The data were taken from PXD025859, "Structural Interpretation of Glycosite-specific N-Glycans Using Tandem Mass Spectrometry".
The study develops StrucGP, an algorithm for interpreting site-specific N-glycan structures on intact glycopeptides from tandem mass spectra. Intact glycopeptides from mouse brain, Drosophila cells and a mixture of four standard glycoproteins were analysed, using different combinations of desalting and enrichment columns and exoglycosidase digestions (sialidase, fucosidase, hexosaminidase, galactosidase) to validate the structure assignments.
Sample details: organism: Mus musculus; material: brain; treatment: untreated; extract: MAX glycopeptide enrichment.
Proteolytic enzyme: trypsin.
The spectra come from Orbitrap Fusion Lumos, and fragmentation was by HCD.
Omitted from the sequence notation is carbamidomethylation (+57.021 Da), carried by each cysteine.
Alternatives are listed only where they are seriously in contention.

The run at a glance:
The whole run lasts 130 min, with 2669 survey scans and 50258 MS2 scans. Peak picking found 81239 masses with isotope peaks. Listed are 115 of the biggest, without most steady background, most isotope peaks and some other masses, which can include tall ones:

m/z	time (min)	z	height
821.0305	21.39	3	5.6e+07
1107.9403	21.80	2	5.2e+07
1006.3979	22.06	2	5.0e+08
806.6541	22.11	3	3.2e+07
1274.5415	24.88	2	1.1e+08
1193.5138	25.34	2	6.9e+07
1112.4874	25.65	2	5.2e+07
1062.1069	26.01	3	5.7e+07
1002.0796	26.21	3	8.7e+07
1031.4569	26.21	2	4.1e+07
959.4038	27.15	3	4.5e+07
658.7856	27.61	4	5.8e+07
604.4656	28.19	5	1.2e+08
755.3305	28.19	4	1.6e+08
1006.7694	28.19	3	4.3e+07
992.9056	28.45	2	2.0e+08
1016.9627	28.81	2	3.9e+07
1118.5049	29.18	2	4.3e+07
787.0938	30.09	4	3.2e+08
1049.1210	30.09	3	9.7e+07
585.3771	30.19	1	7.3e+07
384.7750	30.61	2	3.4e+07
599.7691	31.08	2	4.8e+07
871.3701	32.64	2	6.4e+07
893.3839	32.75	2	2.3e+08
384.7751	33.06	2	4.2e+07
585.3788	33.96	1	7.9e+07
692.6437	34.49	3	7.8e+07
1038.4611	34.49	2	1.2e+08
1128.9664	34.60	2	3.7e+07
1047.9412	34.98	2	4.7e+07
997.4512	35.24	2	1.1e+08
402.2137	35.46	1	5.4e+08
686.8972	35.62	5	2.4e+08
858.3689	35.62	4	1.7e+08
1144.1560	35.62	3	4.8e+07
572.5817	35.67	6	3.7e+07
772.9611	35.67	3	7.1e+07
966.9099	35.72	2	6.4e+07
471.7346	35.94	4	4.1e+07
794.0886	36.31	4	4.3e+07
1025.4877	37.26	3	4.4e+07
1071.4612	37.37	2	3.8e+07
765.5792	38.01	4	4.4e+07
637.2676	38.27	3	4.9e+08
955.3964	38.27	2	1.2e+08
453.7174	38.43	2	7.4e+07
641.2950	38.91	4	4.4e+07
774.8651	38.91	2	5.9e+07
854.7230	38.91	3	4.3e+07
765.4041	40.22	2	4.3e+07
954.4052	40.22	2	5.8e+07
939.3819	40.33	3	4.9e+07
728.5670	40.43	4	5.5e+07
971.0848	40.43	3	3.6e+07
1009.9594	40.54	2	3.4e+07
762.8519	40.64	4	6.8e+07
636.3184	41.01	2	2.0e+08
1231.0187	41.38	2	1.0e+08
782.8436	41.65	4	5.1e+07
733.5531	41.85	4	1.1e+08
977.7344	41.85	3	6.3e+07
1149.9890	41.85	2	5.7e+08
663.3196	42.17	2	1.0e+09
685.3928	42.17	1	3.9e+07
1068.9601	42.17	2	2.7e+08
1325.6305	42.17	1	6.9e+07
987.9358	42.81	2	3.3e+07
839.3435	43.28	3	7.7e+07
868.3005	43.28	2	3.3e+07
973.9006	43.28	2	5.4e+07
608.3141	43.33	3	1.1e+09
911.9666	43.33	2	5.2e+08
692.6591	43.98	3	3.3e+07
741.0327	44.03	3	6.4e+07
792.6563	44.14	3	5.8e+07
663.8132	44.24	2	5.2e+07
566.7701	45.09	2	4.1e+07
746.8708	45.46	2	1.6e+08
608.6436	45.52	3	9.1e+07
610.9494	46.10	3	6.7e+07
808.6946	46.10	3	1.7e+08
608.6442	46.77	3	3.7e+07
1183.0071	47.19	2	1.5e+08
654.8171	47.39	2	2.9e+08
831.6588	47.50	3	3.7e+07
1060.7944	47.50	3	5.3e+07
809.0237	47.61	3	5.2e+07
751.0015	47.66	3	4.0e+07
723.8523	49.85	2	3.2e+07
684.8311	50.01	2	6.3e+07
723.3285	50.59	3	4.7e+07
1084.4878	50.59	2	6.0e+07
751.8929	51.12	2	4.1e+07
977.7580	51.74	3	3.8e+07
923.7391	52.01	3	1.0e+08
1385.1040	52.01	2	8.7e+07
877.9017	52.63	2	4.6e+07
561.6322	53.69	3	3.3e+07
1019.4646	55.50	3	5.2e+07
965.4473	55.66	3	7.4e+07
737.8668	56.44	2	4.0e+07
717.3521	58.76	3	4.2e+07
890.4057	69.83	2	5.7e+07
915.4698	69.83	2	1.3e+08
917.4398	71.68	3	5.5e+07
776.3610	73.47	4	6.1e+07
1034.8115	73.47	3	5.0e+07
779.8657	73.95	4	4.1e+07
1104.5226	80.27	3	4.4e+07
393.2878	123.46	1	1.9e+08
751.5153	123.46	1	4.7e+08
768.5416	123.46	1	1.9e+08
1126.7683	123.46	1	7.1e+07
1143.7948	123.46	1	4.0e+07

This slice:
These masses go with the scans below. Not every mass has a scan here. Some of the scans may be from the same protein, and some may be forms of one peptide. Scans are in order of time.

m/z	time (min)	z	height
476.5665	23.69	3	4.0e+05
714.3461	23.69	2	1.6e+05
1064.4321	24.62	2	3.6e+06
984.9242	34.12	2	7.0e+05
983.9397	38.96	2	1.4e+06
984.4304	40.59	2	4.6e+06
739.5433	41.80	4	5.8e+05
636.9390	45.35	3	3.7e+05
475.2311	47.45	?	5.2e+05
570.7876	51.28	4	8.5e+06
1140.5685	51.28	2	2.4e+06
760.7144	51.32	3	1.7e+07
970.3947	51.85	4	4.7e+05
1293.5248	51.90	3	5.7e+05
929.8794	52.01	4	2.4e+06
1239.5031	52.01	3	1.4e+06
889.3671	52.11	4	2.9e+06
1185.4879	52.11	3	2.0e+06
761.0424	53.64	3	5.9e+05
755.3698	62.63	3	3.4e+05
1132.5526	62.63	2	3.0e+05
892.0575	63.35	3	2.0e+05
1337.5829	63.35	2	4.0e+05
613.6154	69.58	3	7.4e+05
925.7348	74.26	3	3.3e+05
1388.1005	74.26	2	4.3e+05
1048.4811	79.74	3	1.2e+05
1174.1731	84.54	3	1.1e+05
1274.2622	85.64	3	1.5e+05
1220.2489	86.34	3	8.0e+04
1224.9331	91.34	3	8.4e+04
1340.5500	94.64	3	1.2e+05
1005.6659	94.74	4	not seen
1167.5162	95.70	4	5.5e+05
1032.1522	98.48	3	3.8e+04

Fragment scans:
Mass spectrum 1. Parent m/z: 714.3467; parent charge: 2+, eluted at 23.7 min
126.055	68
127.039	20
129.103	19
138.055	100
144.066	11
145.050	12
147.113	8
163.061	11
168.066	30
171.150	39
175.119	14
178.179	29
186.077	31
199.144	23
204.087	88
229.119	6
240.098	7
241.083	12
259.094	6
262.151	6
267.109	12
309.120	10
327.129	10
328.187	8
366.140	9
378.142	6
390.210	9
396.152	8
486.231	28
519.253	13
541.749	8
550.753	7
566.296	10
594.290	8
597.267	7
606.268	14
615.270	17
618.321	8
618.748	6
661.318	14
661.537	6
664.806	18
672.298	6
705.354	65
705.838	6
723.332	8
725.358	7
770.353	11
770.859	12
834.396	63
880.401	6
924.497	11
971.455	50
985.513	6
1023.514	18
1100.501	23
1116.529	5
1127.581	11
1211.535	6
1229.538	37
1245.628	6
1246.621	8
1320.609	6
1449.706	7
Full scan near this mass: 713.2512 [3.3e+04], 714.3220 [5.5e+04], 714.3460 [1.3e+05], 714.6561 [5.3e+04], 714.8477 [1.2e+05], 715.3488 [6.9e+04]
Candidate sequences:
#1 VVEEHESVEQSR, 99%
Fragment annotation: 171.150 is a2, 175.119 is y1, 199.144 is b2, 229.119 is internal VE, 241.083 is internal EE-H2O, 259.094 is internal EE, 262.151 is y2, 267.109 is internal EH, 328.187 is b3, 378.142 is internal EEH-H2O, 390.210 is y3, 396.152 is internal EEH, 486.231 is y8²⁺, 519.253 is y4, 541.749 is y9-H2O²⁺, 550.753 is y9²⁺, 566.296 is a5, 594.290 is b5, 606.268 is y10-H2O²⁺, 615.270 is y10²⁺, 618.321 is y5, 664.806 is y11²⁺, 705.354 is y6, 723.332 is b6, 834.396 is y7, 971.455 is y8, 1100.501 is y9, 1211.535 is y10-H2O, 1229.538 is y10

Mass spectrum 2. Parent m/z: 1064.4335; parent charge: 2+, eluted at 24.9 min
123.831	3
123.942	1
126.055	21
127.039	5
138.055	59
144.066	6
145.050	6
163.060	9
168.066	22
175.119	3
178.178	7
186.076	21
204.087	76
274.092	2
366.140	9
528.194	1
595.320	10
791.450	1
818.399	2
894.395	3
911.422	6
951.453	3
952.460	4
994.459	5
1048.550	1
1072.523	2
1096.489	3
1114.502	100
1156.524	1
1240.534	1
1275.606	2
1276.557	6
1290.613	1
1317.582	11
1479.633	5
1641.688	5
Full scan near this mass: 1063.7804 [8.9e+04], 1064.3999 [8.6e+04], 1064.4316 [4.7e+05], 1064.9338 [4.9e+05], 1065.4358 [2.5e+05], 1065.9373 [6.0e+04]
Candidate sequences:
#1 SNDSGIYR plus an N-glycan near 1216 Da; its composition is open, 90%
Fragment annotation: 138.055 is ox HexNAc fragment, 144.066 is ox HexNAc fragment, 168.066 is ox HexNAc-2H2O, 175.119 is y1, 186.076 is ox HexNAc-H2O, 204.087 is ox HexNAc, 366.140 is ox HexHexNAc, 528.194 is ox Hex2HexNAc, 595.320 is y5, 911.422 is Y0, 1114.502 is Y1, 1317.582 is Y2, 1479.633 is Y3, 1641.688 is Y4

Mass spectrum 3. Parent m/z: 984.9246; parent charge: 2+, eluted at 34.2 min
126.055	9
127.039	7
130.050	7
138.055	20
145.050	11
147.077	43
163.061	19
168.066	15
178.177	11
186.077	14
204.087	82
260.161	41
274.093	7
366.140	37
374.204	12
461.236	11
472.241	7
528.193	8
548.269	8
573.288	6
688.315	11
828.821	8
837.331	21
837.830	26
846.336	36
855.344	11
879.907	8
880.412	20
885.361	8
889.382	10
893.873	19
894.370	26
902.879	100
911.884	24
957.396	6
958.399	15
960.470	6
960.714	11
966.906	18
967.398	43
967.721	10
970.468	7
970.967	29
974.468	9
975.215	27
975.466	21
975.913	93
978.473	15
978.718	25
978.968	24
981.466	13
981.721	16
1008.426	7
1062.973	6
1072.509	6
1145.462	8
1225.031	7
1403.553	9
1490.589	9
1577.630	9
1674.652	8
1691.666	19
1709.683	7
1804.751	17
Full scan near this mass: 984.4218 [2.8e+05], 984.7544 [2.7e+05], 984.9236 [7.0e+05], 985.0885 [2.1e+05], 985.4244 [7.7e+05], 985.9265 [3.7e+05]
Candidate sequences:
#1 ALASETN[Deamidated]GTDSN[Deamidated]GSNSSNIQ, 80%
#2 ALASETN[Deamidated]GTDSNGSN[Deamidated]SSNIQ, 5%
The site of the modification is ambiguous.
Fragment annotation for the first candidate: 130.050 is y1-NH3, 147.077 is y1, 260.161 is y2, 374.204 is y3, 461.236 is y4, 472.241 is b5, 548.269 is y5, 573.288 is b6, 688.315 is b7, 975.913 is parent-H2O²⁺, 1008.426 is y10, 1145.462 is b12-H2O, 1403.553 is b15-H2O, 1490.589 is b16-H2O, 1577.630 is b17-H2O, 1691.666 is b18-H2O, 1709.683 is b18, 1804.751 is b19-H2O

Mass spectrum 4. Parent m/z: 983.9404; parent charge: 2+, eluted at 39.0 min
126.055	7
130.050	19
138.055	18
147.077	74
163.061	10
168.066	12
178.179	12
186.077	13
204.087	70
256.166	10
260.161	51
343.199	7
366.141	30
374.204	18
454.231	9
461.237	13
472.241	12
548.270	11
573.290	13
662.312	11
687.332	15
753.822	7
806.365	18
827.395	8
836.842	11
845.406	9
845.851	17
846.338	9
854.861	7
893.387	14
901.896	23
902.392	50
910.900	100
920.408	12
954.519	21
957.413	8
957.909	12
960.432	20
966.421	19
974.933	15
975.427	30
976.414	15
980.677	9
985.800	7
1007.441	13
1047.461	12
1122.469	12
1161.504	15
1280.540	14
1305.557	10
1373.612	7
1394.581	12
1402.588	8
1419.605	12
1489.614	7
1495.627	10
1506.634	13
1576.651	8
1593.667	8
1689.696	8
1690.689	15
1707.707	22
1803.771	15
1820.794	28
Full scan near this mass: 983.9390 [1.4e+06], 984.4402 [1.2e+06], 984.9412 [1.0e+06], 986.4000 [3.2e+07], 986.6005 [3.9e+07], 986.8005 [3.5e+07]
Candidate sequences:
#1 ALASETNGTDSNGSNSSNIQ, 99%
Fragment annotation: 130.050 is y1-NH3, 147.077 is y1, 256.166 is b3, 260.161 is y2, 343.199 is b4, 374.204 is y3, 454.231 is b5-H2O, 461.237 is y4, 472.241 is b5, 548.270 is y5, 573.290 is b6, 662.312 is y6, 687.332 is b7, 806.365 is y8, 827.395 is b9-H2O, 845.406 is b9, 902.392 is y9-H2O, 920.408 is y9, 960.432 is b10, 974.933 is parent-H2O²⁺, 975.427 is parent-NH3²⁺, 1007.441 is y10, 1047.461 is b11, 1122.469 is y11, 1161.504 is b12, 1280.540 is y13, 1305.557 is b14, 1394.581 is y14, 1402.588 is b15-NH3, 1419.605 is b15, 1489.614 is b16-NH3, 1495.627 is y15, 1506.634 is b16, 1576.651 is b17-NH3, 1593.667 is b17, 1689.696 is b18-H2O, 1690.689 is b18-NH3, 1707.707 is b18, 1803.771 is b19-NH3, 1820.794 is b19

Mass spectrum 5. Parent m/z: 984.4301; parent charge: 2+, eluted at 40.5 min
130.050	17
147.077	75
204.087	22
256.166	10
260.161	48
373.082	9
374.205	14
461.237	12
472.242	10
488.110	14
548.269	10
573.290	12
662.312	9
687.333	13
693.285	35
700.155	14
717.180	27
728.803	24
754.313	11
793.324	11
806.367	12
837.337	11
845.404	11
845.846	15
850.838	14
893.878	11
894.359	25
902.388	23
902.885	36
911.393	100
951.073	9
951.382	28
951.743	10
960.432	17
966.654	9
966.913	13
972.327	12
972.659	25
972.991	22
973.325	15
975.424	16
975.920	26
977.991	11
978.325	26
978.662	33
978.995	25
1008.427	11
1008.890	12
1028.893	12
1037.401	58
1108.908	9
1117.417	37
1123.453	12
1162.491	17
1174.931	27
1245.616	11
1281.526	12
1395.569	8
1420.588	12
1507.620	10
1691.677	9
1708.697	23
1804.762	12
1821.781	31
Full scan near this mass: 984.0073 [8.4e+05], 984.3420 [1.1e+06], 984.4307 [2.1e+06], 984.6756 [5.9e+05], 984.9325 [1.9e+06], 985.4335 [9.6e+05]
Against scan 4, the neutral mass is about 0.98 Da heavier. The peaks in common include scan 4's b10, y1, y2, y3, y4, y5, y6 and y8. Shifted by that mass: scan 4's b12 to 1162.491, b15 to 1420.588, b16 to 1507.620, b18 to 1708.697, b19 to 1821.781.
Candidate sequences:
#1 ALASETNGTDSN[Deamidated]GSNSSNIQ, 98%
Fragment annotation: 130.050 is y1-NH3, 147.077 is y1, 256.166 is b3, 260.161 is y2, 374.205 is y3, 461.237 is y4, 472.242 is b5, 548.269 is y5, 573.290 is b6, 662.312 is y6, 687.333 is b7, 806.367 is y8, 845.404 is b9, 960.432 is b10, 975.424 is parent-H2O²⁺, 975.920 is parent-NH3²⁺, 1008.427 is y10, 1123.453 is y11, 1162.491 is b12, 1281.526 is y13, 1395.569 is y14, 1420.588 is b15, 1507.620 is b16, 1691.677 is b18-NH3, 1708.697 is b18, 1804.762 is b19-NH3, 1821.781 is b19

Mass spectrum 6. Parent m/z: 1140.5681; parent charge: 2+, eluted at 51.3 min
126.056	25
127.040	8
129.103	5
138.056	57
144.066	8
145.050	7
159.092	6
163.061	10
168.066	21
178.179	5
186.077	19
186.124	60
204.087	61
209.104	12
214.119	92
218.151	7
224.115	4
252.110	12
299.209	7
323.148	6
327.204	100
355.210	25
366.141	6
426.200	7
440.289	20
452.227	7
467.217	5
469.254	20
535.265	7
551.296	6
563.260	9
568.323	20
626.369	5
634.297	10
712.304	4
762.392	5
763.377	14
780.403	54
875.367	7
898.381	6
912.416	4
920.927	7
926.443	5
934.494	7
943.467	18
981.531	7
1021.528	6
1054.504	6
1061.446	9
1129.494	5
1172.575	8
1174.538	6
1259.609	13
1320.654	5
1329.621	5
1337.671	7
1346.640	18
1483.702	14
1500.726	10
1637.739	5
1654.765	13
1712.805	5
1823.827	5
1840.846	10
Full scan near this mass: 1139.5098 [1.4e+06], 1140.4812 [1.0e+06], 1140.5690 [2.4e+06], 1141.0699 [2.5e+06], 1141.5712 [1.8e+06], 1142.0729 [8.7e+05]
Candidate sequences:
#1 NVIIWGNHSSTQYPDVNHAK, 99%
Fragment annotation: 129.103 is y1-H2O, 159.092 is imm. W, 186.124 is a2, 209.104 is internal HA, 214.119 is b2, 218.151 is y2, 224.115 is internal NH-CO, 252.110 is internal NH, 299.209 is a3, 323.148 is internal NHA, 327.204 is b3, 355.210 is y3, 426.200 is internal PDVN, 440.289 is b4, 452.227 is y4-NH3, 469.254 is y4, 551.296 is y5-NH3, 563.260 is internal PDVNH, 568.323 is y5, 626.369 is b5, 634.297 is internal PDVNHA, 762.392 is y7-H2O, 763.377 is y7-NH3, 780.403 is y7, 912.416 is y16-NH3²⁺, 920.927 is y16²⁺, 926.443 is y8-NH3, 934.494 is b8, 943.467 is y8, 1021.528 is b9, 1054.504 is y9-NH3, 1172.575 is y10, 1259.609 is y11, 1329.621 is y12-NH3, 1337.671 is b12, 1346.640 is y12, 1483.702 is y13, 1500.726 is b13, 1637.739 is y15-NH3, 1654.765 is y15, 1712.805 is b15, 1823.827 is y16-NH3, 1840.846 is y16

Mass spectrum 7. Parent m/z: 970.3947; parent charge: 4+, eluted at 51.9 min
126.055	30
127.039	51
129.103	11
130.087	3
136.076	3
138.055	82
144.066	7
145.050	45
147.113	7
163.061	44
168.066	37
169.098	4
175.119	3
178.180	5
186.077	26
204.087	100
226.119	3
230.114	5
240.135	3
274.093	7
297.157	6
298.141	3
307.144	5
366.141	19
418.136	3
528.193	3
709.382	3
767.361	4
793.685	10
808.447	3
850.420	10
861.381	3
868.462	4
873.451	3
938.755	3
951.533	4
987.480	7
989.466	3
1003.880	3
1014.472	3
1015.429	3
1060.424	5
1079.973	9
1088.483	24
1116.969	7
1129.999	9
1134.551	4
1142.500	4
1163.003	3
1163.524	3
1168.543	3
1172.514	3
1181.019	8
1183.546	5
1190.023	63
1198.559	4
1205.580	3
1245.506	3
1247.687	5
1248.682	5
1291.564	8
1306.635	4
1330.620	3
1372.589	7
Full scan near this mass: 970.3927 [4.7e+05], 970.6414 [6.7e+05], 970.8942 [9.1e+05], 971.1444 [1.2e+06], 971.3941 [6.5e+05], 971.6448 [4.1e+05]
Candidate sequences:
#1 WGCHSN[Glycan:HexNAc2Hex8]QTAFHGCMELLK, 90%
Fragment annotation: 129.103 is y1-H2O, 130.087 is y1-NH3, 138.055 is ox HexNAc fragment, 144.066 is ox HexNAc fragment, 147.113 is y1, 168.066 is ox HexNAc-2H2O, 186.077 is ox HexNAc-H2O, 204.087 is ox HexNAc, 230.114 is internal QT, 366.141 is ox HexHexNAc, 528.193 is ox Hex2HexNAc, 793.685 is Y1³⁺, 850.420 is y7, 861.381 is Y2³⁺, 987.480 is y8, 1015.429 is b17²⁺, 1088.483 is Y0²⁺, 1134.551 is y9, 1190.023 is Y1²⁺, 1205.580 is y10, 1291.564 is Y2²⁺, 1306.635 is y11, 1372.589 is Y3²⁺

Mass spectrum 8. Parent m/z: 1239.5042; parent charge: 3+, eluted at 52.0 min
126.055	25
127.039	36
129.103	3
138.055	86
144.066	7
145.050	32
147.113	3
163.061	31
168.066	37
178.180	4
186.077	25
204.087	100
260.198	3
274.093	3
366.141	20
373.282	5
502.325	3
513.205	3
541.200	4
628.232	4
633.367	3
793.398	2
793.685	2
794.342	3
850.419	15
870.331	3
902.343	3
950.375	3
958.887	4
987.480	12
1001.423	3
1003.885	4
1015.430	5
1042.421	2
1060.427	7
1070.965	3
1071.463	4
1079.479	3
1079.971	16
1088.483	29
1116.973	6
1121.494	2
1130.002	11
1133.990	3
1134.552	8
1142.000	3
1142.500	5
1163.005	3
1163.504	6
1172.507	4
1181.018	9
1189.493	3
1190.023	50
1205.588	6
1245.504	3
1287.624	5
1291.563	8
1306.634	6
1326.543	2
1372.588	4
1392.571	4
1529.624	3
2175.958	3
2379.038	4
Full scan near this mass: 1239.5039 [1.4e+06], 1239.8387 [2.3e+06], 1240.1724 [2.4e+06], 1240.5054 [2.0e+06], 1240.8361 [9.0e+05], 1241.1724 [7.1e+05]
Candidate sequences:
#1 WGCHSN[Glycan:HexNAc2Hex7]QTAFHGCMELLK, 90%
Fragment annotation: 129.103 is y1-H2O, 138.055 is ox HexNAc fragment, 144.066 is ox HexNAc fragment, 147.113 is y1, 168.066 is ox HexNAc-2H2O, 186.077 is ox HexNAc-H2O, 204.087 is ox HexNAc, 260.198 is y2, 366.141 is ox HexHexNAc, 373.282 is y3, 502.325 is y4, 513.205 is b9-NH3²⁺, 541.200 is b4, 628.232 is b5, 633.367 is y5, 793.398 is y6, 793.685 is Y1³⁺, 850.419 is y7, 870.331 is b7, 902.343 is b15²⁺, 950.375 is b16-NH3²⁺, 958.887 is b16²⁺, 987.480 is y8, 1015.430 is b17²⁺, 1042.421 is b9, 1088.483 is Y0²⁺, 1134.552 is y9, 1189.493 is b10, 1190.023 is Y1²⁺, 1205.588 is y10, 1291.563 is Y2²⁺, 1306.634 is y11, 1326.543 is b11, 1372.588 is Y3²⁺, 2175.958 is Y0, 2379.038 is Y1

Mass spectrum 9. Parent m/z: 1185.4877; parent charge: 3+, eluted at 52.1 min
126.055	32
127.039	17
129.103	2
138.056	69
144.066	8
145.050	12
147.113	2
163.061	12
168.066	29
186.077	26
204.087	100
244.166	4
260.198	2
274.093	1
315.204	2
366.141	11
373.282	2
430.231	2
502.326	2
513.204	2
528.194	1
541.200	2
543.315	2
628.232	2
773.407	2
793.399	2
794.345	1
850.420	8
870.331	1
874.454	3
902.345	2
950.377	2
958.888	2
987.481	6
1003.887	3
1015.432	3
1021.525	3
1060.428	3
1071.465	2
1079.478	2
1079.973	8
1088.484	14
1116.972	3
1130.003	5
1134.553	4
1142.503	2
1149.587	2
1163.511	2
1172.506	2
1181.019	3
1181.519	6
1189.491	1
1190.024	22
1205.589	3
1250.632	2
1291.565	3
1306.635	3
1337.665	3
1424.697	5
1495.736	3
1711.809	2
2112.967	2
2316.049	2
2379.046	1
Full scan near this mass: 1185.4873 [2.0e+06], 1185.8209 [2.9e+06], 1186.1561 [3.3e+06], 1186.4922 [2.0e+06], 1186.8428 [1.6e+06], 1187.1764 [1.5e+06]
Candidate sequences:
#1 WGCHSN[Glycan:HexNAc2Hex6]QTAFHGCMELLK, 90%
Fragment annotation: 129.103 is y1-H2O, 138.056 is ox HexNAc fragment, 144.066 is ox HexNAc fragment, 147.113 is y1, 168.066 is ox HexNAc-2H2O, 186.077 is ox HexNAc-H2O, 204.087 is ox HexNAc, 260.198 is y2, 366.141 is ox HexHexNAc, 373.282 is y3, 502.326 is y4, 513.204 is b9-NH3²⁺, 528.194 is ox Hex2HexNAc, 541.200 is b4, 628.232 is b5, 793.399 is y6, 850.420 is y7, 870.331 is b7, 902.345 is b15²⁺, 950.377 is b16-NH3²⁺, 958.888 is b16²⁺, 987.481 is y8, 1015.432 is b17²⁺, 1088.484 is Y0²⁺, 1134.553 is y9, 1189.491 is b10, 1190.024 is Y1²⁺, 1205.589 is y10, 1291.565 is Y2²⁺, 1306.635 is y11, 2379.046 is Y1

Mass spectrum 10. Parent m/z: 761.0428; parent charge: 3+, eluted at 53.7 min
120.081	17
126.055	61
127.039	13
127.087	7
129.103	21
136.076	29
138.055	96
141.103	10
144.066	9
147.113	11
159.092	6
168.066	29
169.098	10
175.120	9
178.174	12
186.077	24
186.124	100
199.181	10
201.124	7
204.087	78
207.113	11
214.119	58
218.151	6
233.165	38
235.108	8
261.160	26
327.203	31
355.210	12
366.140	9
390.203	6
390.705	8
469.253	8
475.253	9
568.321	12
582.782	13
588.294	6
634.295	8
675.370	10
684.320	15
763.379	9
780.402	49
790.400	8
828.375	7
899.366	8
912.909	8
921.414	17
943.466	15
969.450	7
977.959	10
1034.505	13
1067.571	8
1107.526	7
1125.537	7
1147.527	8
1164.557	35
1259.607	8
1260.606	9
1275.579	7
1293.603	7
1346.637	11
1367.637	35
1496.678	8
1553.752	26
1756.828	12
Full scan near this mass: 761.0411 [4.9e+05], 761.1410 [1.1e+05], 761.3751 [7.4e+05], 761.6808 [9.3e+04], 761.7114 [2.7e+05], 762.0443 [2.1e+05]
Relative to scan 6, this peptide measures about 0.98 Da heavier. Shared peaks include that scan's y2, y3, y4, y5, y7, y8, y11 and y12. Shifted by that mass, divided by the ion's charge: scan 6's y16²⁺ to 921.414.
Candidate sequences:
#1 NVIIWGN[Deamidated]HSSTQYPDVNHAK, 95%
Fragment annotation: 129.103 is y1-H2O, 136.076 is imm. Y, 147.113 is y1, 159.092 is imm. W, 186.124 is a2, 201.124 is y2-NH3, 214.119 is b2, 218.151 is y2, 327.203 is b3, 355.210 is y3, 390.705 is y7²⁺, 469.253 is y4, 568.321 is y5, 634.295 is internal PDVNHA, 763.379 is y7-NH3, 780.402 is y7, 828.375 is y15²⁺, 912.909 is y16-NH3²⁺, 921.414 is y16²⁺, 943.466 is y8, 969.450 is y17-NH3²⁺, 977.959 is y17²⁺, 1034.505 is y18²⁺, 1259.607 is y11, 1260.606 is y11+i, 1346.637 is y12

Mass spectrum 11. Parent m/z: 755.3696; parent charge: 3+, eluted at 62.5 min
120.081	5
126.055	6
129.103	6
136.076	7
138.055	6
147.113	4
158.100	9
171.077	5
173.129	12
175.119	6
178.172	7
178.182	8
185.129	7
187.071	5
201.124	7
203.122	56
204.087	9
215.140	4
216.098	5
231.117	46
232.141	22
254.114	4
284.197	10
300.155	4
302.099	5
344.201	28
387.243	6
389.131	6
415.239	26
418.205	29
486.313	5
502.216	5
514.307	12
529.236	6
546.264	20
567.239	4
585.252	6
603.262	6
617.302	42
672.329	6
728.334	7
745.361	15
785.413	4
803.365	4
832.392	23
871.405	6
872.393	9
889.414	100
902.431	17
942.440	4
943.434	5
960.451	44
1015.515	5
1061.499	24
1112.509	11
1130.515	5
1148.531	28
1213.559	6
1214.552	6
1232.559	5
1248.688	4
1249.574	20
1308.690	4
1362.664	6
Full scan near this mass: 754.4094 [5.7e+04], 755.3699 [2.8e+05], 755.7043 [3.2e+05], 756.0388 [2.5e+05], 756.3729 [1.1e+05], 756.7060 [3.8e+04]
Candidate sequences:
#1 MVLAVSDGELTSTAGSQAQGEGR, 99%
Fragment annotation: 175.119 is y1, 185.129 is internal LA, 187.071 is internal GE, 203.122 is a2, 215.140 is internal LT, 216.098 is internal SQ, 231.117 is b2, 232.141 is y2, 284.197 is internal VLA, 300.155 is internal GEL, 302.099 is internal DGE, 344.201 is b3, 387.243 is a4, 389.131 is internal SDGE, 415.239 is b4, 418.205 is y4, 486.313 is a5, 514.307 is b5, 529.236 is y5-NH3, 546.264 is y5, 617.302 is y6, 728.334 is y7-NH3, 745.361 is y7, 832.392 is y8, 871.405 is y9-H2O, 872.393 is y9-NH3, 889.414 is y9, 902.431 is b9, 942.440 is y10-H2O, 960.451 is y10, 1015.515 is b10, 1061.499 is y11, 1130.515 is y12-H2O, 1148.531 is y12, 1232.559 is y13-NH3, 1249.574 is y13, 1362.664 is y14

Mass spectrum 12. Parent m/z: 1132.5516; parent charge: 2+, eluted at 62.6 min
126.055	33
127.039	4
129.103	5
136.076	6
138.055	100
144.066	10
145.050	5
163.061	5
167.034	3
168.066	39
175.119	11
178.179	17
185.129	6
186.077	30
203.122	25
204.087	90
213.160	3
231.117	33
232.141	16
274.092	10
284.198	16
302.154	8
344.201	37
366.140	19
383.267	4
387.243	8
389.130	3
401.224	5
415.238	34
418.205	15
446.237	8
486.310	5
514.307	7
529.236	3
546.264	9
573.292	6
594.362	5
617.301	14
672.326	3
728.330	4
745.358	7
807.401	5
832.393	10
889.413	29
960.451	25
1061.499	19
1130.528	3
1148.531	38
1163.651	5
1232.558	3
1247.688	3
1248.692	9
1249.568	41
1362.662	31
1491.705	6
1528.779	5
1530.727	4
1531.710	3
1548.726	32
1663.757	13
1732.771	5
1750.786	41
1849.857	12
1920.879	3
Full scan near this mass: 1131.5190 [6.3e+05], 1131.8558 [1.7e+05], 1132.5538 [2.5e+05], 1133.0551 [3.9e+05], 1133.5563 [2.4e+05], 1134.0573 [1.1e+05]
The same neutral mass as scan 11, in a different charge state and at about the same time. Recurring here: scan 11's y7, y8, y9, y10, y11, y12, y13 and y14.
Candidate sequences:
#1 MVLAVSDGELTSTAGSQAQGEGR, 99%
Fragment annotation: 175.119 is y1, 185.129 is internal LA, 203.122 is a2, 213.160 is internal VL, 231.117 is b2, 232.141 is y2, 284.198 is internal VLA, 344.201 is b3, 383.267 is internal VLAV, 387.243 is a4, 389.130 is internal SDGE, 415.238 is b4, 418.205 is y4, 486.310 is a5, 514.307 is b5, 529.236 is y5-NH3, 546.264 is y5, 617.301 is y6, 728.330 is y7-NH3, 745.358 is y7, 832.393 is y8, 889.413 is y9, 960.451 is y10, 1061.499 is y11, 1130.528 is y12-H2O, 1148.531 is y12, 1232.558 is y13-NH3, 1249.568 is y13, 1362.662 is y14, 1491.705 is y15, 1530.727 is y16-H2O, 1531.710 is y16-NH3, 1548.726 is y16, 1663.757 is y17, 1732.771 is y18-H2O, 1750.786 is y18, 1849.857 is y19, 1920.879 is y20

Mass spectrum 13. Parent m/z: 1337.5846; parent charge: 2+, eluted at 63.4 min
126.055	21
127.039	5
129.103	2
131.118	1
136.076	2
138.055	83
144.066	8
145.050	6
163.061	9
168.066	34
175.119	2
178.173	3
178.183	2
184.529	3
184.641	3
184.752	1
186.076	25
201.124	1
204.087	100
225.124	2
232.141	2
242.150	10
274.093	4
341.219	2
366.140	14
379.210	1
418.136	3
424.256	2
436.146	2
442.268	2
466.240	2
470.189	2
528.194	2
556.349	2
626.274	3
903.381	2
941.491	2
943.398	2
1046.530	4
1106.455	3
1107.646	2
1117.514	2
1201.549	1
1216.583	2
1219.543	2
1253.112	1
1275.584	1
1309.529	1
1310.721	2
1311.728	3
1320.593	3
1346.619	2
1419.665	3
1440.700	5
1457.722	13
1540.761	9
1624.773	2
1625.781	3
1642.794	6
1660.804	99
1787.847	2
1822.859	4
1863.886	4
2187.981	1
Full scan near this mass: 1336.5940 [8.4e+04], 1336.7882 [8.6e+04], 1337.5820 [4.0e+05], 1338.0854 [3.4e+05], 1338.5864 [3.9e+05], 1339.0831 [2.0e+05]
Candidate sequences:
#1 LQVTLYN[Glycan:HexNAc2Hex5]CSFGR, 90%
Fragment annotation: 136.076 is imm. Y, 138.055 is ox HexNAc fragment, 144.066 is ox HexNAc fragment, 168.066 is ox HexNAc-2H2O, 175.119 is y1, 186.076 is ox HexNAc-H2O, 201.124 is internal VT, 204.087 is ox HexNAc, 225.124 is b2-NH3, 232.141 is y2, 242.150 is b2, 341.219 is b3, 366.140 is ox HexHexNAc, 379.210 is y3, 424.256 is b4-H2O, 442.268 is b4, 466.240 is y4, 528.194 is ox Hex2HexNAc, 626.274 is y5, 903.381 is y7, 1117.514 is y9, 1216.583 is y10, 1457.722 is Y0, 1660.804 is Y1, 1863.886 is Y2, 2187.981 is Y4

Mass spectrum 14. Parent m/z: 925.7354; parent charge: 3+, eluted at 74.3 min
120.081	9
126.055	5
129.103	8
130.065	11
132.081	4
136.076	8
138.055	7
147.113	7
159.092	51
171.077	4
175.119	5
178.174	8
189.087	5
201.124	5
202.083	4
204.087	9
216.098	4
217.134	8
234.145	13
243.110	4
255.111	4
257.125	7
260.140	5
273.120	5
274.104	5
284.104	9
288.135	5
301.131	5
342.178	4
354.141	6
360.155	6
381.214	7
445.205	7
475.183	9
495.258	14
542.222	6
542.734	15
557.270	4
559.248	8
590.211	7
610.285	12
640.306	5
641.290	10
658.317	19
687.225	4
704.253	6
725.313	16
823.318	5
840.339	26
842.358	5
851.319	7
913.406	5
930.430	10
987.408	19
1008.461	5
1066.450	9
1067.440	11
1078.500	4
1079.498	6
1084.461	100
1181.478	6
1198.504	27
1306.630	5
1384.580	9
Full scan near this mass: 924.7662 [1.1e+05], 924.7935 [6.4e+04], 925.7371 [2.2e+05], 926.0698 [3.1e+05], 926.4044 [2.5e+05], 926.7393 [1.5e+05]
Candidate sequences:
#1 TSQQNVSNASEGSTWNPFDDDNFSK, 99%
Fragment annotation: 120.081 is imm. F, 129.103 is y1-H2O, 147.113 is y1, 159.092 is imm. W, 171.077 is b2-H2O, 189.087 is b2, 202.083 is internal SN, 216.098 is internal SQ, 234.145 is y2, 243.110 is internal QN, 255.111 is internal SNA-H2O, 257.125 is internal QQ, 260.140 is internal TW-CO, 273.120 is internal SNA, 274.104 is internal SEG, 288.135 is internal TW, 301.131 is internal WN, 342.178 is internal QNV, 360.155 is internal PFD, 381.214 is y3, 445.205 is b4, 475.183 is internal PFDD, 495.258 is y4, 542.222 is b5-NH3, 542.734 is y9²⁺, 559.248 is b5, 590.211 is internal PFDDD, 610.285 is y5, 640.306 is b6-H2O, 641.290 is b6-NH3, 658.317 is b6, 704.253 is internal PFDDDN, 725.313 is y6, 823.318 is y7-NH3, 840.339 is y7, 842.358 is b8-NH3, 913.406 is b9-NH3, 930.430 is b9, 987.408 is y8, 1066.450 is y9-H2O, 1067.440 is y9-NH3, 1084.461 is y9, 1181.478 is y10-NH3, 1198.504 is y10, 1384.580 is y11

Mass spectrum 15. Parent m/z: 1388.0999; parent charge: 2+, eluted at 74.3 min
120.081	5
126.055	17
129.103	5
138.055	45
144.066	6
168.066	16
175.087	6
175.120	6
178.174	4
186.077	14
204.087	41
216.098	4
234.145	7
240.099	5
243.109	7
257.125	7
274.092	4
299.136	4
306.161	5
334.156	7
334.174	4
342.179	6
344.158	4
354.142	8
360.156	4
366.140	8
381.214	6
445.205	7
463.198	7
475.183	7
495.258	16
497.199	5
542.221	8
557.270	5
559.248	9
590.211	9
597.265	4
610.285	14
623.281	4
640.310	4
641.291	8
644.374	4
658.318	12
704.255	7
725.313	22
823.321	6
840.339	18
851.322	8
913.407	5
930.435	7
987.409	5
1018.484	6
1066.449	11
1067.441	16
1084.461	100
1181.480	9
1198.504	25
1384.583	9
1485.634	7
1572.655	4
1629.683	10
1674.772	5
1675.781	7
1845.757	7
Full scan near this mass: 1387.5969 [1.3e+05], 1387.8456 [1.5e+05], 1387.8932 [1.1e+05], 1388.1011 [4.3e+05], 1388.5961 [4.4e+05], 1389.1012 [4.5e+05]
The same neutral mass as scan 14, at another charge and at about the same time. Shared peaks include scan 14's y4, y5, y6, y7, y8, y9, y10 and y11.
Candidate sequences:
#1 TSQQNVSNASEGSTWNPFDDDNFSK, 99%
Fragment annotation: 120.081 is imm. F, 129.103 is y1-H2O, 216.098 is internal SQ, 234.145 is y2, 243.109 is internal QN, 257.125 is internal QQ, 299.136 is b3-H2O, 342.179 is internal QNV, 344.158 is internal SQQ, 360.156 is internal PFD, 381.214 is y3, 445.205 is b4, 475.183 is internal PFDD, 495.258 is y4, 542.221 is b5-NH3, 559.248 is b5, 590.211 is internal PFDDD, 610.285 is y5, 640.310 is b6-H2O, 641.291 is b6-NH3, 658.318 is b6, 704.255 is internal PFDDDN, 725.313 is y6, 840.339 is y7, 913.407 is b9-NH3, 930.435 is b9, 987.409 is y8, 1066.449 is y9-H2O, 1067.441 is y9-NH3, 1084.461 is y9, 1181.480 is y10-NH3, 1198.504 is y10, 1384.583 is y11, 1485.634 is y12, 1572.655 is y13, 1629.683 is y14, 1845.757 is y16

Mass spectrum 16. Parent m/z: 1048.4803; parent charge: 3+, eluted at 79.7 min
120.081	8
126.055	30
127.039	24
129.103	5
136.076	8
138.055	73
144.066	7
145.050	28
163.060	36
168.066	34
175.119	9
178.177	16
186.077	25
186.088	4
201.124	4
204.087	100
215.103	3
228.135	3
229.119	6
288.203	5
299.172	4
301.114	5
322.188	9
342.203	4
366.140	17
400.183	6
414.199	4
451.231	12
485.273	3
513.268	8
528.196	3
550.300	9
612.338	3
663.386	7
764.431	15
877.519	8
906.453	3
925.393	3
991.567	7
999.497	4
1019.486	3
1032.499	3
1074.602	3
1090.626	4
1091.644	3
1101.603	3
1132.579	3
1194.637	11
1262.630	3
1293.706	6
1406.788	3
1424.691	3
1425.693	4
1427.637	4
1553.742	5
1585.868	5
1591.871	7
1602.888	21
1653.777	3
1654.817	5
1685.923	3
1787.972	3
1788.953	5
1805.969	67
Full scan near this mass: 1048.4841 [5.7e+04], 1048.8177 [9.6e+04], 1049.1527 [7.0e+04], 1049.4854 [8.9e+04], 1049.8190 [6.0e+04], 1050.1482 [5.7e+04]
Candidate sequences:
#1 VDGQLVN[Glycan:HexNAc2Hex7]LTLVEFR, 90%
Fragment annotation: 120.081 is imm. F, 138.055 is ox HexNAc fragment, 144.066 is ox HexNAc fragment, 168.066 is ox HexNAc-2H2O, 175.119 is y1, 186.077 is ox HexNAc-H2O, 186.088 is internal GQ, 201.124 is internal VE-CO, 204.087 is ox HexNAc, 215.103 is b2, 228.135 is internal NL, 229.119 is internal VE, 299.172 is internal GQL, 301.114 is internal DGQ, 322.188 is y2, 342.203 is internal LVE, 366.140 is ox HexHexNAc, 400.183 is b4, 414.199 is internal DGQL, 451.231 is y3, 485.273 is a5, 513.268 is b5, 528.196 is ox Hex2HexNAc, 550.300 is y4, 612.338 is b6, 663.386 is y5, 764.431 is y6, 877.519 is y7, 991.567 is y8, 1090.626 is y9, 1602.888 is Y0, 1805.969 is Y1

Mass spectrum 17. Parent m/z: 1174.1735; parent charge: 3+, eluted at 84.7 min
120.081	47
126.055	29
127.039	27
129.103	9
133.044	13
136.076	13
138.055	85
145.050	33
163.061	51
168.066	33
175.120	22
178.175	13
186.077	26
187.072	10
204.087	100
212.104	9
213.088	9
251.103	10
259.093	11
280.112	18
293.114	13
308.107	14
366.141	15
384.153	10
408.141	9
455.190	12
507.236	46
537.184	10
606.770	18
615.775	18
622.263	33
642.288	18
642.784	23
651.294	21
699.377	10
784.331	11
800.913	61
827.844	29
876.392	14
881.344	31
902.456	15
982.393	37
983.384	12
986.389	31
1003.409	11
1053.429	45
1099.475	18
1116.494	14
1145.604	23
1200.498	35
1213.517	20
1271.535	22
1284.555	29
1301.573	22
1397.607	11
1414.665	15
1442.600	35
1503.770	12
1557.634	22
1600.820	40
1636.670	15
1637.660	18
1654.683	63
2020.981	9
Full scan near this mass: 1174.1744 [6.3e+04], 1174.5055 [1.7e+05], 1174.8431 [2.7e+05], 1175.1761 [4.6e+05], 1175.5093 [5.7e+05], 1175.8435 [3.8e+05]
Candidate sequences:
#1 QS[Phospho]FTGHVSDINAVSFFPN[Deamidated]GYAFATGSDDATCR, 40%
#2 QS[Phospho]FTGHVSDIN[Deamidated]AVSFFPNGYAFATGSDDATCR, 30%
#3 QS[Phospho]FTGHVSDINAVSFFPNGYAFATGSDDATCR with an M+1 precursor, 5%
Either deamidation, or the instrument picked a heavier isotope.
Fragment annotation for the first candidate: 120.081 is imm. F, 133.044 is imm. C(cam), 136.076 is imm. Y, 175.120 is y1, 507.236 is y4, 622.263 is y5, 881.344 is y8, 982.393 is y9, 1053.429 is y10, 1200.498 is y11, 1271.535 is y12

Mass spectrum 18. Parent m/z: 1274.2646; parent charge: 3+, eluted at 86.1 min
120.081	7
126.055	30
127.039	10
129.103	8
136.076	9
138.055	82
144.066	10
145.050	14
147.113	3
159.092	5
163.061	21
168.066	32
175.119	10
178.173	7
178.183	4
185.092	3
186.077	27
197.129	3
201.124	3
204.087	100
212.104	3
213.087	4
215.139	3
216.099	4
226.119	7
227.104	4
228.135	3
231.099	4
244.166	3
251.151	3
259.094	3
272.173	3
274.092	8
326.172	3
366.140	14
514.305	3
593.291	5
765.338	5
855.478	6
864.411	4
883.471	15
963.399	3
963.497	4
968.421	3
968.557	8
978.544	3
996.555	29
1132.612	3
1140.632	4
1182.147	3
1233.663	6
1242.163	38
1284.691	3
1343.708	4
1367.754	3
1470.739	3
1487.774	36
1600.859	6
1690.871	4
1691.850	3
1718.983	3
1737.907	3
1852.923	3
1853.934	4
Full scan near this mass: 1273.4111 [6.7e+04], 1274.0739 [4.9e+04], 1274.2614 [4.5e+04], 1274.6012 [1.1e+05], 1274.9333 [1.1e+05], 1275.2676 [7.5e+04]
Candidate sequences:
#1 GLLTFVDHLPVTQVVVGDTNR plus an N-glycan near 1541 Da; its composition is open, 90%
Fragment annotation: 120.081 is imm. F, 138.055 is ox HexNAc fragment, 144.066 is ox HexNAc fragment, 168.066 is ox HexNAc-2H2O, 175.119 is y1, 186.077 is ox HexNAc-H2O, 197.129 is internal PV, 201.124 is internal VT, 204.087 is ox HexNAc, 215.139 is internal LT, 216.099 is internal TN, 228.135 is internal QV, 251.151 is internal HL, 366.140 is ox HexHexNAc, 514.305 is b5-H2O, 855.478 is a8, 883.471 is b8, 968.557 is a9, 978.544 is b9-H2O, 996.555 is b9, 1140.632 is Y0²⁺, 1242.163 is Y1²⁺, 1284.691 is y12, 1343.708 is Y2²⁺, 1718.983 is b16

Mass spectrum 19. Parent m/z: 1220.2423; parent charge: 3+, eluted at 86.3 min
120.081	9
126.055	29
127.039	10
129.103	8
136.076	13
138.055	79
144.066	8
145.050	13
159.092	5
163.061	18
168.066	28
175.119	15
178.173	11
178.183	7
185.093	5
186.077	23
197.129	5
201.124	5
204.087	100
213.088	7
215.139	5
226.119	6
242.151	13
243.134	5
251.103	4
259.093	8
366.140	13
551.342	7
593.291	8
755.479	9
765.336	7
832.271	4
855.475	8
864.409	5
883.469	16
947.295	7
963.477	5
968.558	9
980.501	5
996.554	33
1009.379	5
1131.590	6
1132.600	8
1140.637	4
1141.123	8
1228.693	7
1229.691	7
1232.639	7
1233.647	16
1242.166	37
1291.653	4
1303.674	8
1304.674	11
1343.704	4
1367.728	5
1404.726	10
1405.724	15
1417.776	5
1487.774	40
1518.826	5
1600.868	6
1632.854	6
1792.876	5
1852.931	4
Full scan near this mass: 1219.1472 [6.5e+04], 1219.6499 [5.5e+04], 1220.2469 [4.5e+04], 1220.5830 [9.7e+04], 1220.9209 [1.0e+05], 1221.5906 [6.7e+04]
Candidate sequences: unknown

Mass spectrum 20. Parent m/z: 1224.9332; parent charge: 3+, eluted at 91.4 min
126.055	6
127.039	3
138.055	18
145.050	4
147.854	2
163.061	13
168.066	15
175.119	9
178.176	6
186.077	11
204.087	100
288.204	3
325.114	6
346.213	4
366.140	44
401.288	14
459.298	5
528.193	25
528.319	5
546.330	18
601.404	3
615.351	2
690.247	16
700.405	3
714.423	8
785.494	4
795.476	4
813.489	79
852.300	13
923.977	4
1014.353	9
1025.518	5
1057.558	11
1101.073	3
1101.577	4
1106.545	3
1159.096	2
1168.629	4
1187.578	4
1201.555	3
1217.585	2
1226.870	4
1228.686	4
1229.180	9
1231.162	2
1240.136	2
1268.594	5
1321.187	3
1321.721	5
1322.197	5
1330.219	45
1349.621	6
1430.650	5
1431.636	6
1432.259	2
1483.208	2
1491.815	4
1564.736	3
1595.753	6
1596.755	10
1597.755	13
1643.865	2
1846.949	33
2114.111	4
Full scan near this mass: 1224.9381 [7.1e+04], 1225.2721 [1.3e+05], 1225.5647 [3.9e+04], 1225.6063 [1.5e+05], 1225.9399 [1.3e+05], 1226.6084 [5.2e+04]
Candidate sequences:
#1 VVFLSPAVPEEPEAYN[Glycan:HexNAc2Hex5]LTVLIR, 90%
Fragment annotation: 138.055 is ox HexNAc fragment, 168.066 is ox HexNAc-2H2O, 175.119 is y1, 186.077 is ox HexNAc-H2O, 204.087 is ox HexNAc, 288.204 is y2, 346.213 is b3, 366.140 is ox HexHexNAc, 401.288 is y3, 459.298 is b4, 528.193 is ox Hex2HexNAc, 528.319 is b5-H2O, 546.330 is b5, 601.404 is y5, 714.423 is b7, 785.494 is a8, 795.476 is b8-H2O, 813.489 is b8, 1168.629 is b11, 1228.686 is Y0²⁺, 1229.180 is Y0²⁺+i, 1330.219 is Y1²⁺, 1643.865 is y14

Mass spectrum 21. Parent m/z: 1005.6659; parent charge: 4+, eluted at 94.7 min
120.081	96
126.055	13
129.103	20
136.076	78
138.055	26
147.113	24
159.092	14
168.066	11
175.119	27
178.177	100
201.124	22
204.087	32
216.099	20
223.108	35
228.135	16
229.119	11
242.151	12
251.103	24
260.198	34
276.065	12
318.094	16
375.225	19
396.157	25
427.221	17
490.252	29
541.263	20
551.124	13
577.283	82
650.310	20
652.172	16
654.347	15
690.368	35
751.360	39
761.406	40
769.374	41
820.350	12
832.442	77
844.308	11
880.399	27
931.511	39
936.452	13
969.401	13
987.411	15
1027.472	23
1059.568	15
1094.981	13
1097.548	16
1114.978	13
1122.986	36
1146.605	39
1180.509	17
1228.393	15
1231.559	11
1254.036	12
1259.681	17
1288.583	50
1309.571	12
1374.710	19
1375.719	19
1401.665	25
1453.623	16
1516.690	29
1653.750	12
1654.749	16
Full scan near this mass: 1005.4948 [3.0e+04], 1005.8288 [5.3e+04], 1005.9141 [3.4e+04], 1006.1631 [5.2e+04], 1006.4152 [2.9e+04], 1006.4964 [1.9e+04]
Candidate sequences:
#1 YSYYTCDCDLTAFDGPYCNHDIGGFFETGTWMR, 90%
Fragment annotation: 120.081 is imm. F, 136.076 is imm. Y, 159.092 is imm. W, 175.119 is y1, 223.108 is a2, 228.135 is internal IGG, 251.103 is b2, 396.157 is b3-H2O, 551.124 is internal CDCD, 650.310 is y5, 751.360 is y6, 880.399 is y7, 1027.472 is y8, 1122.986 is y19²⁺, 1180.509 is y20²⁺, 1228.393 is b9, 1231.559 is y10, 1254.036 is y21²⁺, 1288.583 is y11, 1401.665 is y12, 1516.690 is y13, 1653.750 is y14, 1654.749 is y14+i

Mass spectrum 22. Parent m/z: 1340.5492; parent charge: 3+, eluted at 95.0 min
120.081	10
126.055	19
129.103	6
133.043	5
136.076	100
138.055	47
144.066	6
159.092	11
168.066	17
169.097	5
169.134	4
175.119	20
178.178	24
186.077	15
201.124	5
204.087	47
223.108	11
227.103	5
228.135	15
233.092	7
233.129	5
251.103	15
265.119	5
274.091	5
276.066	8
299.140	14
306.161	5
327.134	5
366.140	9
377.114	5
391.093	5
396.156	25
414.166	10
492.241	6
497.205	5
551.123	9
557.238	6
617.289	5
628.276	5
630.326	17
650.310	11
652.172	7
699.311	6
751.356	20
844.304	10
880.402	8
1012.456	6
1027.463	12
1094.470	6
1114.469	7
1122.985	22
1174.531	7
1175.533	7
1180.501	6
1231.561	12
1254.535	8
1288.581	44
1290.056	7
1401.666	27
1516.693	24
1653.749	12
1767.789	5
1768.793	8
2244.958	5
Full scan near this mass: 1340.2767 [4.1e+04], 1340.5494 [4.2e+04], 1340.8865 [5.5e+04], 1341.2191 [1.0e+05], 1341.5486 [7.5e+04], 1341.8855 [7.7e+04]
Same neutral mass as scan 21, in a different charge state and at about the same time. Shared peaks include that scan's y8, y10, y11, y12, y13, y14, y19²⁺ and y20²⁺.
Candidate sequences:
#1 YSYYTCDCDLTAFDGPYCNHDIGGFFETGTWMR, 99%
Fragment annotation: 120.081 is imm. F, 133.043 is imm. C(cam), 136.076 is imm. Y, 159.092 is imm. W, 175.119 is y1, 223.108 is a2, 228.135 is internal IGG, 233.092 is b2-H2O, 251.103 is b2, 265.119 is internal YT, 276.066 is internal CD, 299.140 is internal YY-CO, 306.161 is y2, 327.134 is internal YY, 377.114 is internal TCD, 391.093 is internal DCD, 396.156 is b3-H2O, 414.166 is b3, 492.241 is y3, 551.123 is internal CDCD, 650.310 is y5, 751.356 is y6, 880.402 is y7, 1027.463 is y8, 1094.470 is y18²⁺, 1114.469 is y19-NH3²⁺, 1122.985 is y19²⁺, 1174.531 is y9, 1175.533 is y9+i, 1180.501 is y20²⁺, 1231.561 is y10, 1288.581 is y11, 1401.666 is y12, 1516.693 is y13, 1653.749 is y14, 1767.789 is y15, 1768.793 is y15+i, 2244.958 is y19

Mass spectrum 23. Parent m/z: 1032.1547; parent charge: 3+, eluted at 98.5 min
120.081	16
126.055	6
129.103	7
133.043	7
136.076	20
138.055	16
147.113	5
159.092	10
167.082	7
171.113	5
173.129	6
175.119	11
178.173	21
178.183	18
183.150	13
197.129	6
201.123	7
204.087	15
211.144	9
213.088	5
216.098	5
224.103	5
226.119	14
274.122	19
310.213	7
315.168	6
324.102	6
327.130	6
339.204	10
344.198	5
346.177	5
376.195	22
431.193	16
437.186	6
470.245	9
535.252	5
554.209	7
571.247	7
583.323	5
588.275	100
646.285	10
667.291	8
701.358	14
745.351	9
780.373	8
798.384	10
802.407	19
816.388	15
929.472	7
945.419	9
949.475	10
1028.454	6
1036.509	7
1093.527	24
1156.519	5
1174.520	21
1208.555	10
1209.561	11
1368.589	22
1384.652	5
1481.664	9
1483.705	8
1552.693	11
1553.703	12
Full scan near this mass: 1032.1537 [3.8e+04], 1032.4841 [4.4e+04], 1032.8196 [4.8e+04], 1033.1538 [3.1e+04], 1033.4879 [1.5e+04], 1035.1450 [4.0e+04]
Candidate sequences:
#1 LCYFTLPFGESQVAICDGSFTIPDNSR, 99%
Fragment annotation: 120.081 is imm. F, 133.043 is imm. C(cam), 136.076 is imm. Y, 171.113 is internal VA, 175.119 is y1, 183.150 is internal LP-CO, 211.144 is internal LP, 213.088 is internal PD, 216.098 is internal SQ, 274.122 is b2, 315.168 is internal SQV, 324.102 is internal CY, 327.130 is internal PDN, 376.195 is y3, 431.193 is internal PFGE, 437.186 is b3, 571.247 is y5-NH3, 588.275 is y5, 646.285 is internal PFGESQ, 667.291 is b5-H2O, 701.358 is y6, 780.373 is b6-H2O, 798.384 is b6, 802.407 is y7, 949.475 is y8, 1036.509 is y9, 1093.527 is y10, 1208.555 is y11, 1209.561 is y11+i, 1368.589 is y12, 1481.664 is y13, 1552.693 is y14, 1553.703 is y14+i

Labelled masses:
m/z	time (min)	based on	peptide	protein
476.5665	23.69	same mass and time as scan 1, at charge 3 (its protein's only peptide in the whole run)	VVEEHESVEQSR	Usp32 (rests on one peptide)
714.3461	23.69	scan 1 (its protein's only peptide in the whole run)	VVEEHESVEQSR	Usp32 (rests on one peptide)
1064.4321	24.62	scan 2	SNDSGIYR, glycosylated (about 1216 Da of glycan, composition uncertain)	Acan
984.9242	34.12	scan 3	ALASETN[Deamidated]GTDSN[Deamidated]GSNSSNIQ (site uncertain)	Ppp3ca
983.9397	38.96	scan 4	ALASETNGTDSNGSNSSNIQ	Ppp3ca
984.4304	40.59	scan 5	ALASETNGTDSN[Deamidated]GSNSSNIQ	Ppp3ca
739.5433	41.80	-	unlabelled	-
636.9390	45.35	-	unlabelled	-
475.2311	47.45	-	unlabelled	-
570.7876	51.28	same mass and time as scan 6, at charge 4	NVIIWGNHSSTQYPDVNHAK	Mdh1
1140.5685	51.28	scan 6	NVIIWGNHSSTQYPDVNHAK	Mdh1
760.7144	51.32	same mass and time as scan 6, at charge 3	NVIIWGNHSSTQYPDVNHAK	Mdh1
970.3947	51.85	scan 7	WGCHSN[Glycan:HexNAc2Hex8]QTAFHGCMELLK	Cntnap1
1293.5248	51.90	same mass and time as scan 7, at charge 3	WGCHSN[Glycan:HexNAc2Hex8]QTAFHGCMELLK	Cntnap1
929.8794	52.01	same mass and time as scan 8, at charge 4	WGCHSN[Glycan:HexNAc2Hex7]QTAFHGCMELLK	Cntnap1
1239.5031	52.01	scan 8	WGCHSN[Glycan:HexNAc2Hex7]QTAFHGCMELLK	Cntnap1
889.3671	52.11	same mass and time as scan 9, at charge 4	WGCHSN[Glycan:HexNAc2Hex6]QTAFHGCMELLK	Cntnap1
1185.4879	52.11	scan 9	WGCHSN[Glycan:HexNAc2Hex6]QTAFHGCMELLK	Cntnap1
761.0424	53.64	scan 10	NVIIWGN[Deamidated]HSSTQYPDVNHAK	Mdh1
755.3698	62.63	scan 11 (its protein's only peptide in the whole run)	MVLAVSDGELTSTAGSQAQGEGR	Rgs14 (rests on one peptide)
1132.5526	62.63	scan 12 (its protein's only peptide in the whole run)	MVLAVSDGELTSTAGSQAQGEGR	Rgs14 (rests on one peptide)
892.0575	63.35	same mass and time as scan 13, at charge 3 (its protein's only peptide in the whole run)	LQVTLYN[Glycan:HexNAc2Hex5]CSFGR	Plxnb2 (rests on one peptide)
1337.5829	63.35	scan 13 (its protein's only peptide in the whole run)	LQVTLYN[Glycan:HexNAc2Hex5]CSFGR	Plxnb2 (rests on one peptide)
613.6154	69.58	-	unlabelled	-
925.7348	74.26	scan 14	TSQQNVSNASEGSTWNPFDDDNFSK	Aak1
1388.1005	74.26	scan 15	TSQQNVSNASEGSTWNPFDDDNFSK	Aak1
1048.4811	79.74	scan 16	VDGQLVN[Glycan:HexNAc2Hex7]LTLVEFR	Cntnap1
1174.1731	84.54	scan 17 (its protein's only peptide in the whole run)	QS[Phospho]FTGHVSDINAVSFFPN[Deamidated]GYAFATGSDDATCR (only a guess)	GNB4, if the peptide is right (rests on one peptide)
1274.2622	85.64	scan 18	GLLTFVDHLPVTQVVVGDTNR carrying about 1541 Da of N-glycan of unsettled composition	Cntnap1
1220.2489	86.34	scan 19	unlabelled	-
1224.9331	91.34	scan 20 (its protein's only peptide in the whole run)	VVFLSPAVPEEPEAYN[Glycan:HexNAc2Hex5]LTVLIR	Plxnb2 (rests on one peptide)
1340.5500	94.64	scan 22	YSYYTCDCDLTAFDGPYCNHDIGGFFETGTWMR	Cntnap1
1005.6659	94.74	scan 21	YSYYTCDCDLTAFDGPYCNHDIGGFFETGTWMR	Cntnap1
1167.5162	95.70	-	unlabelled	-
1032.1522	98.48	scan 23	LCYFTLPFGESQVAICDGSFTIPDNSR	Aak1

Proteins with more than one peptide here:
- Scans 7, 8, 9, 16, 18, 21 and 22: 4 peptides of Contactin-associated protein 1 (Cntnap1, O54991). These scans cover residues 495-526, 745-765 and 979-1011 of its 1385 residues.
- Scans 13 and 20: 2 peptides of Plexin-B2 (Plxnb2, B2RXS4). These scans cover residues 755-766 and 1057-1078 of its 1842 residues.
- Scans 14, 15 and 23: 2 peptides of AP2-associated protein kinase 1 (Aak1, Q3UHJ0). These scans cover residues 255-281 and 679-703 of its 959 residues.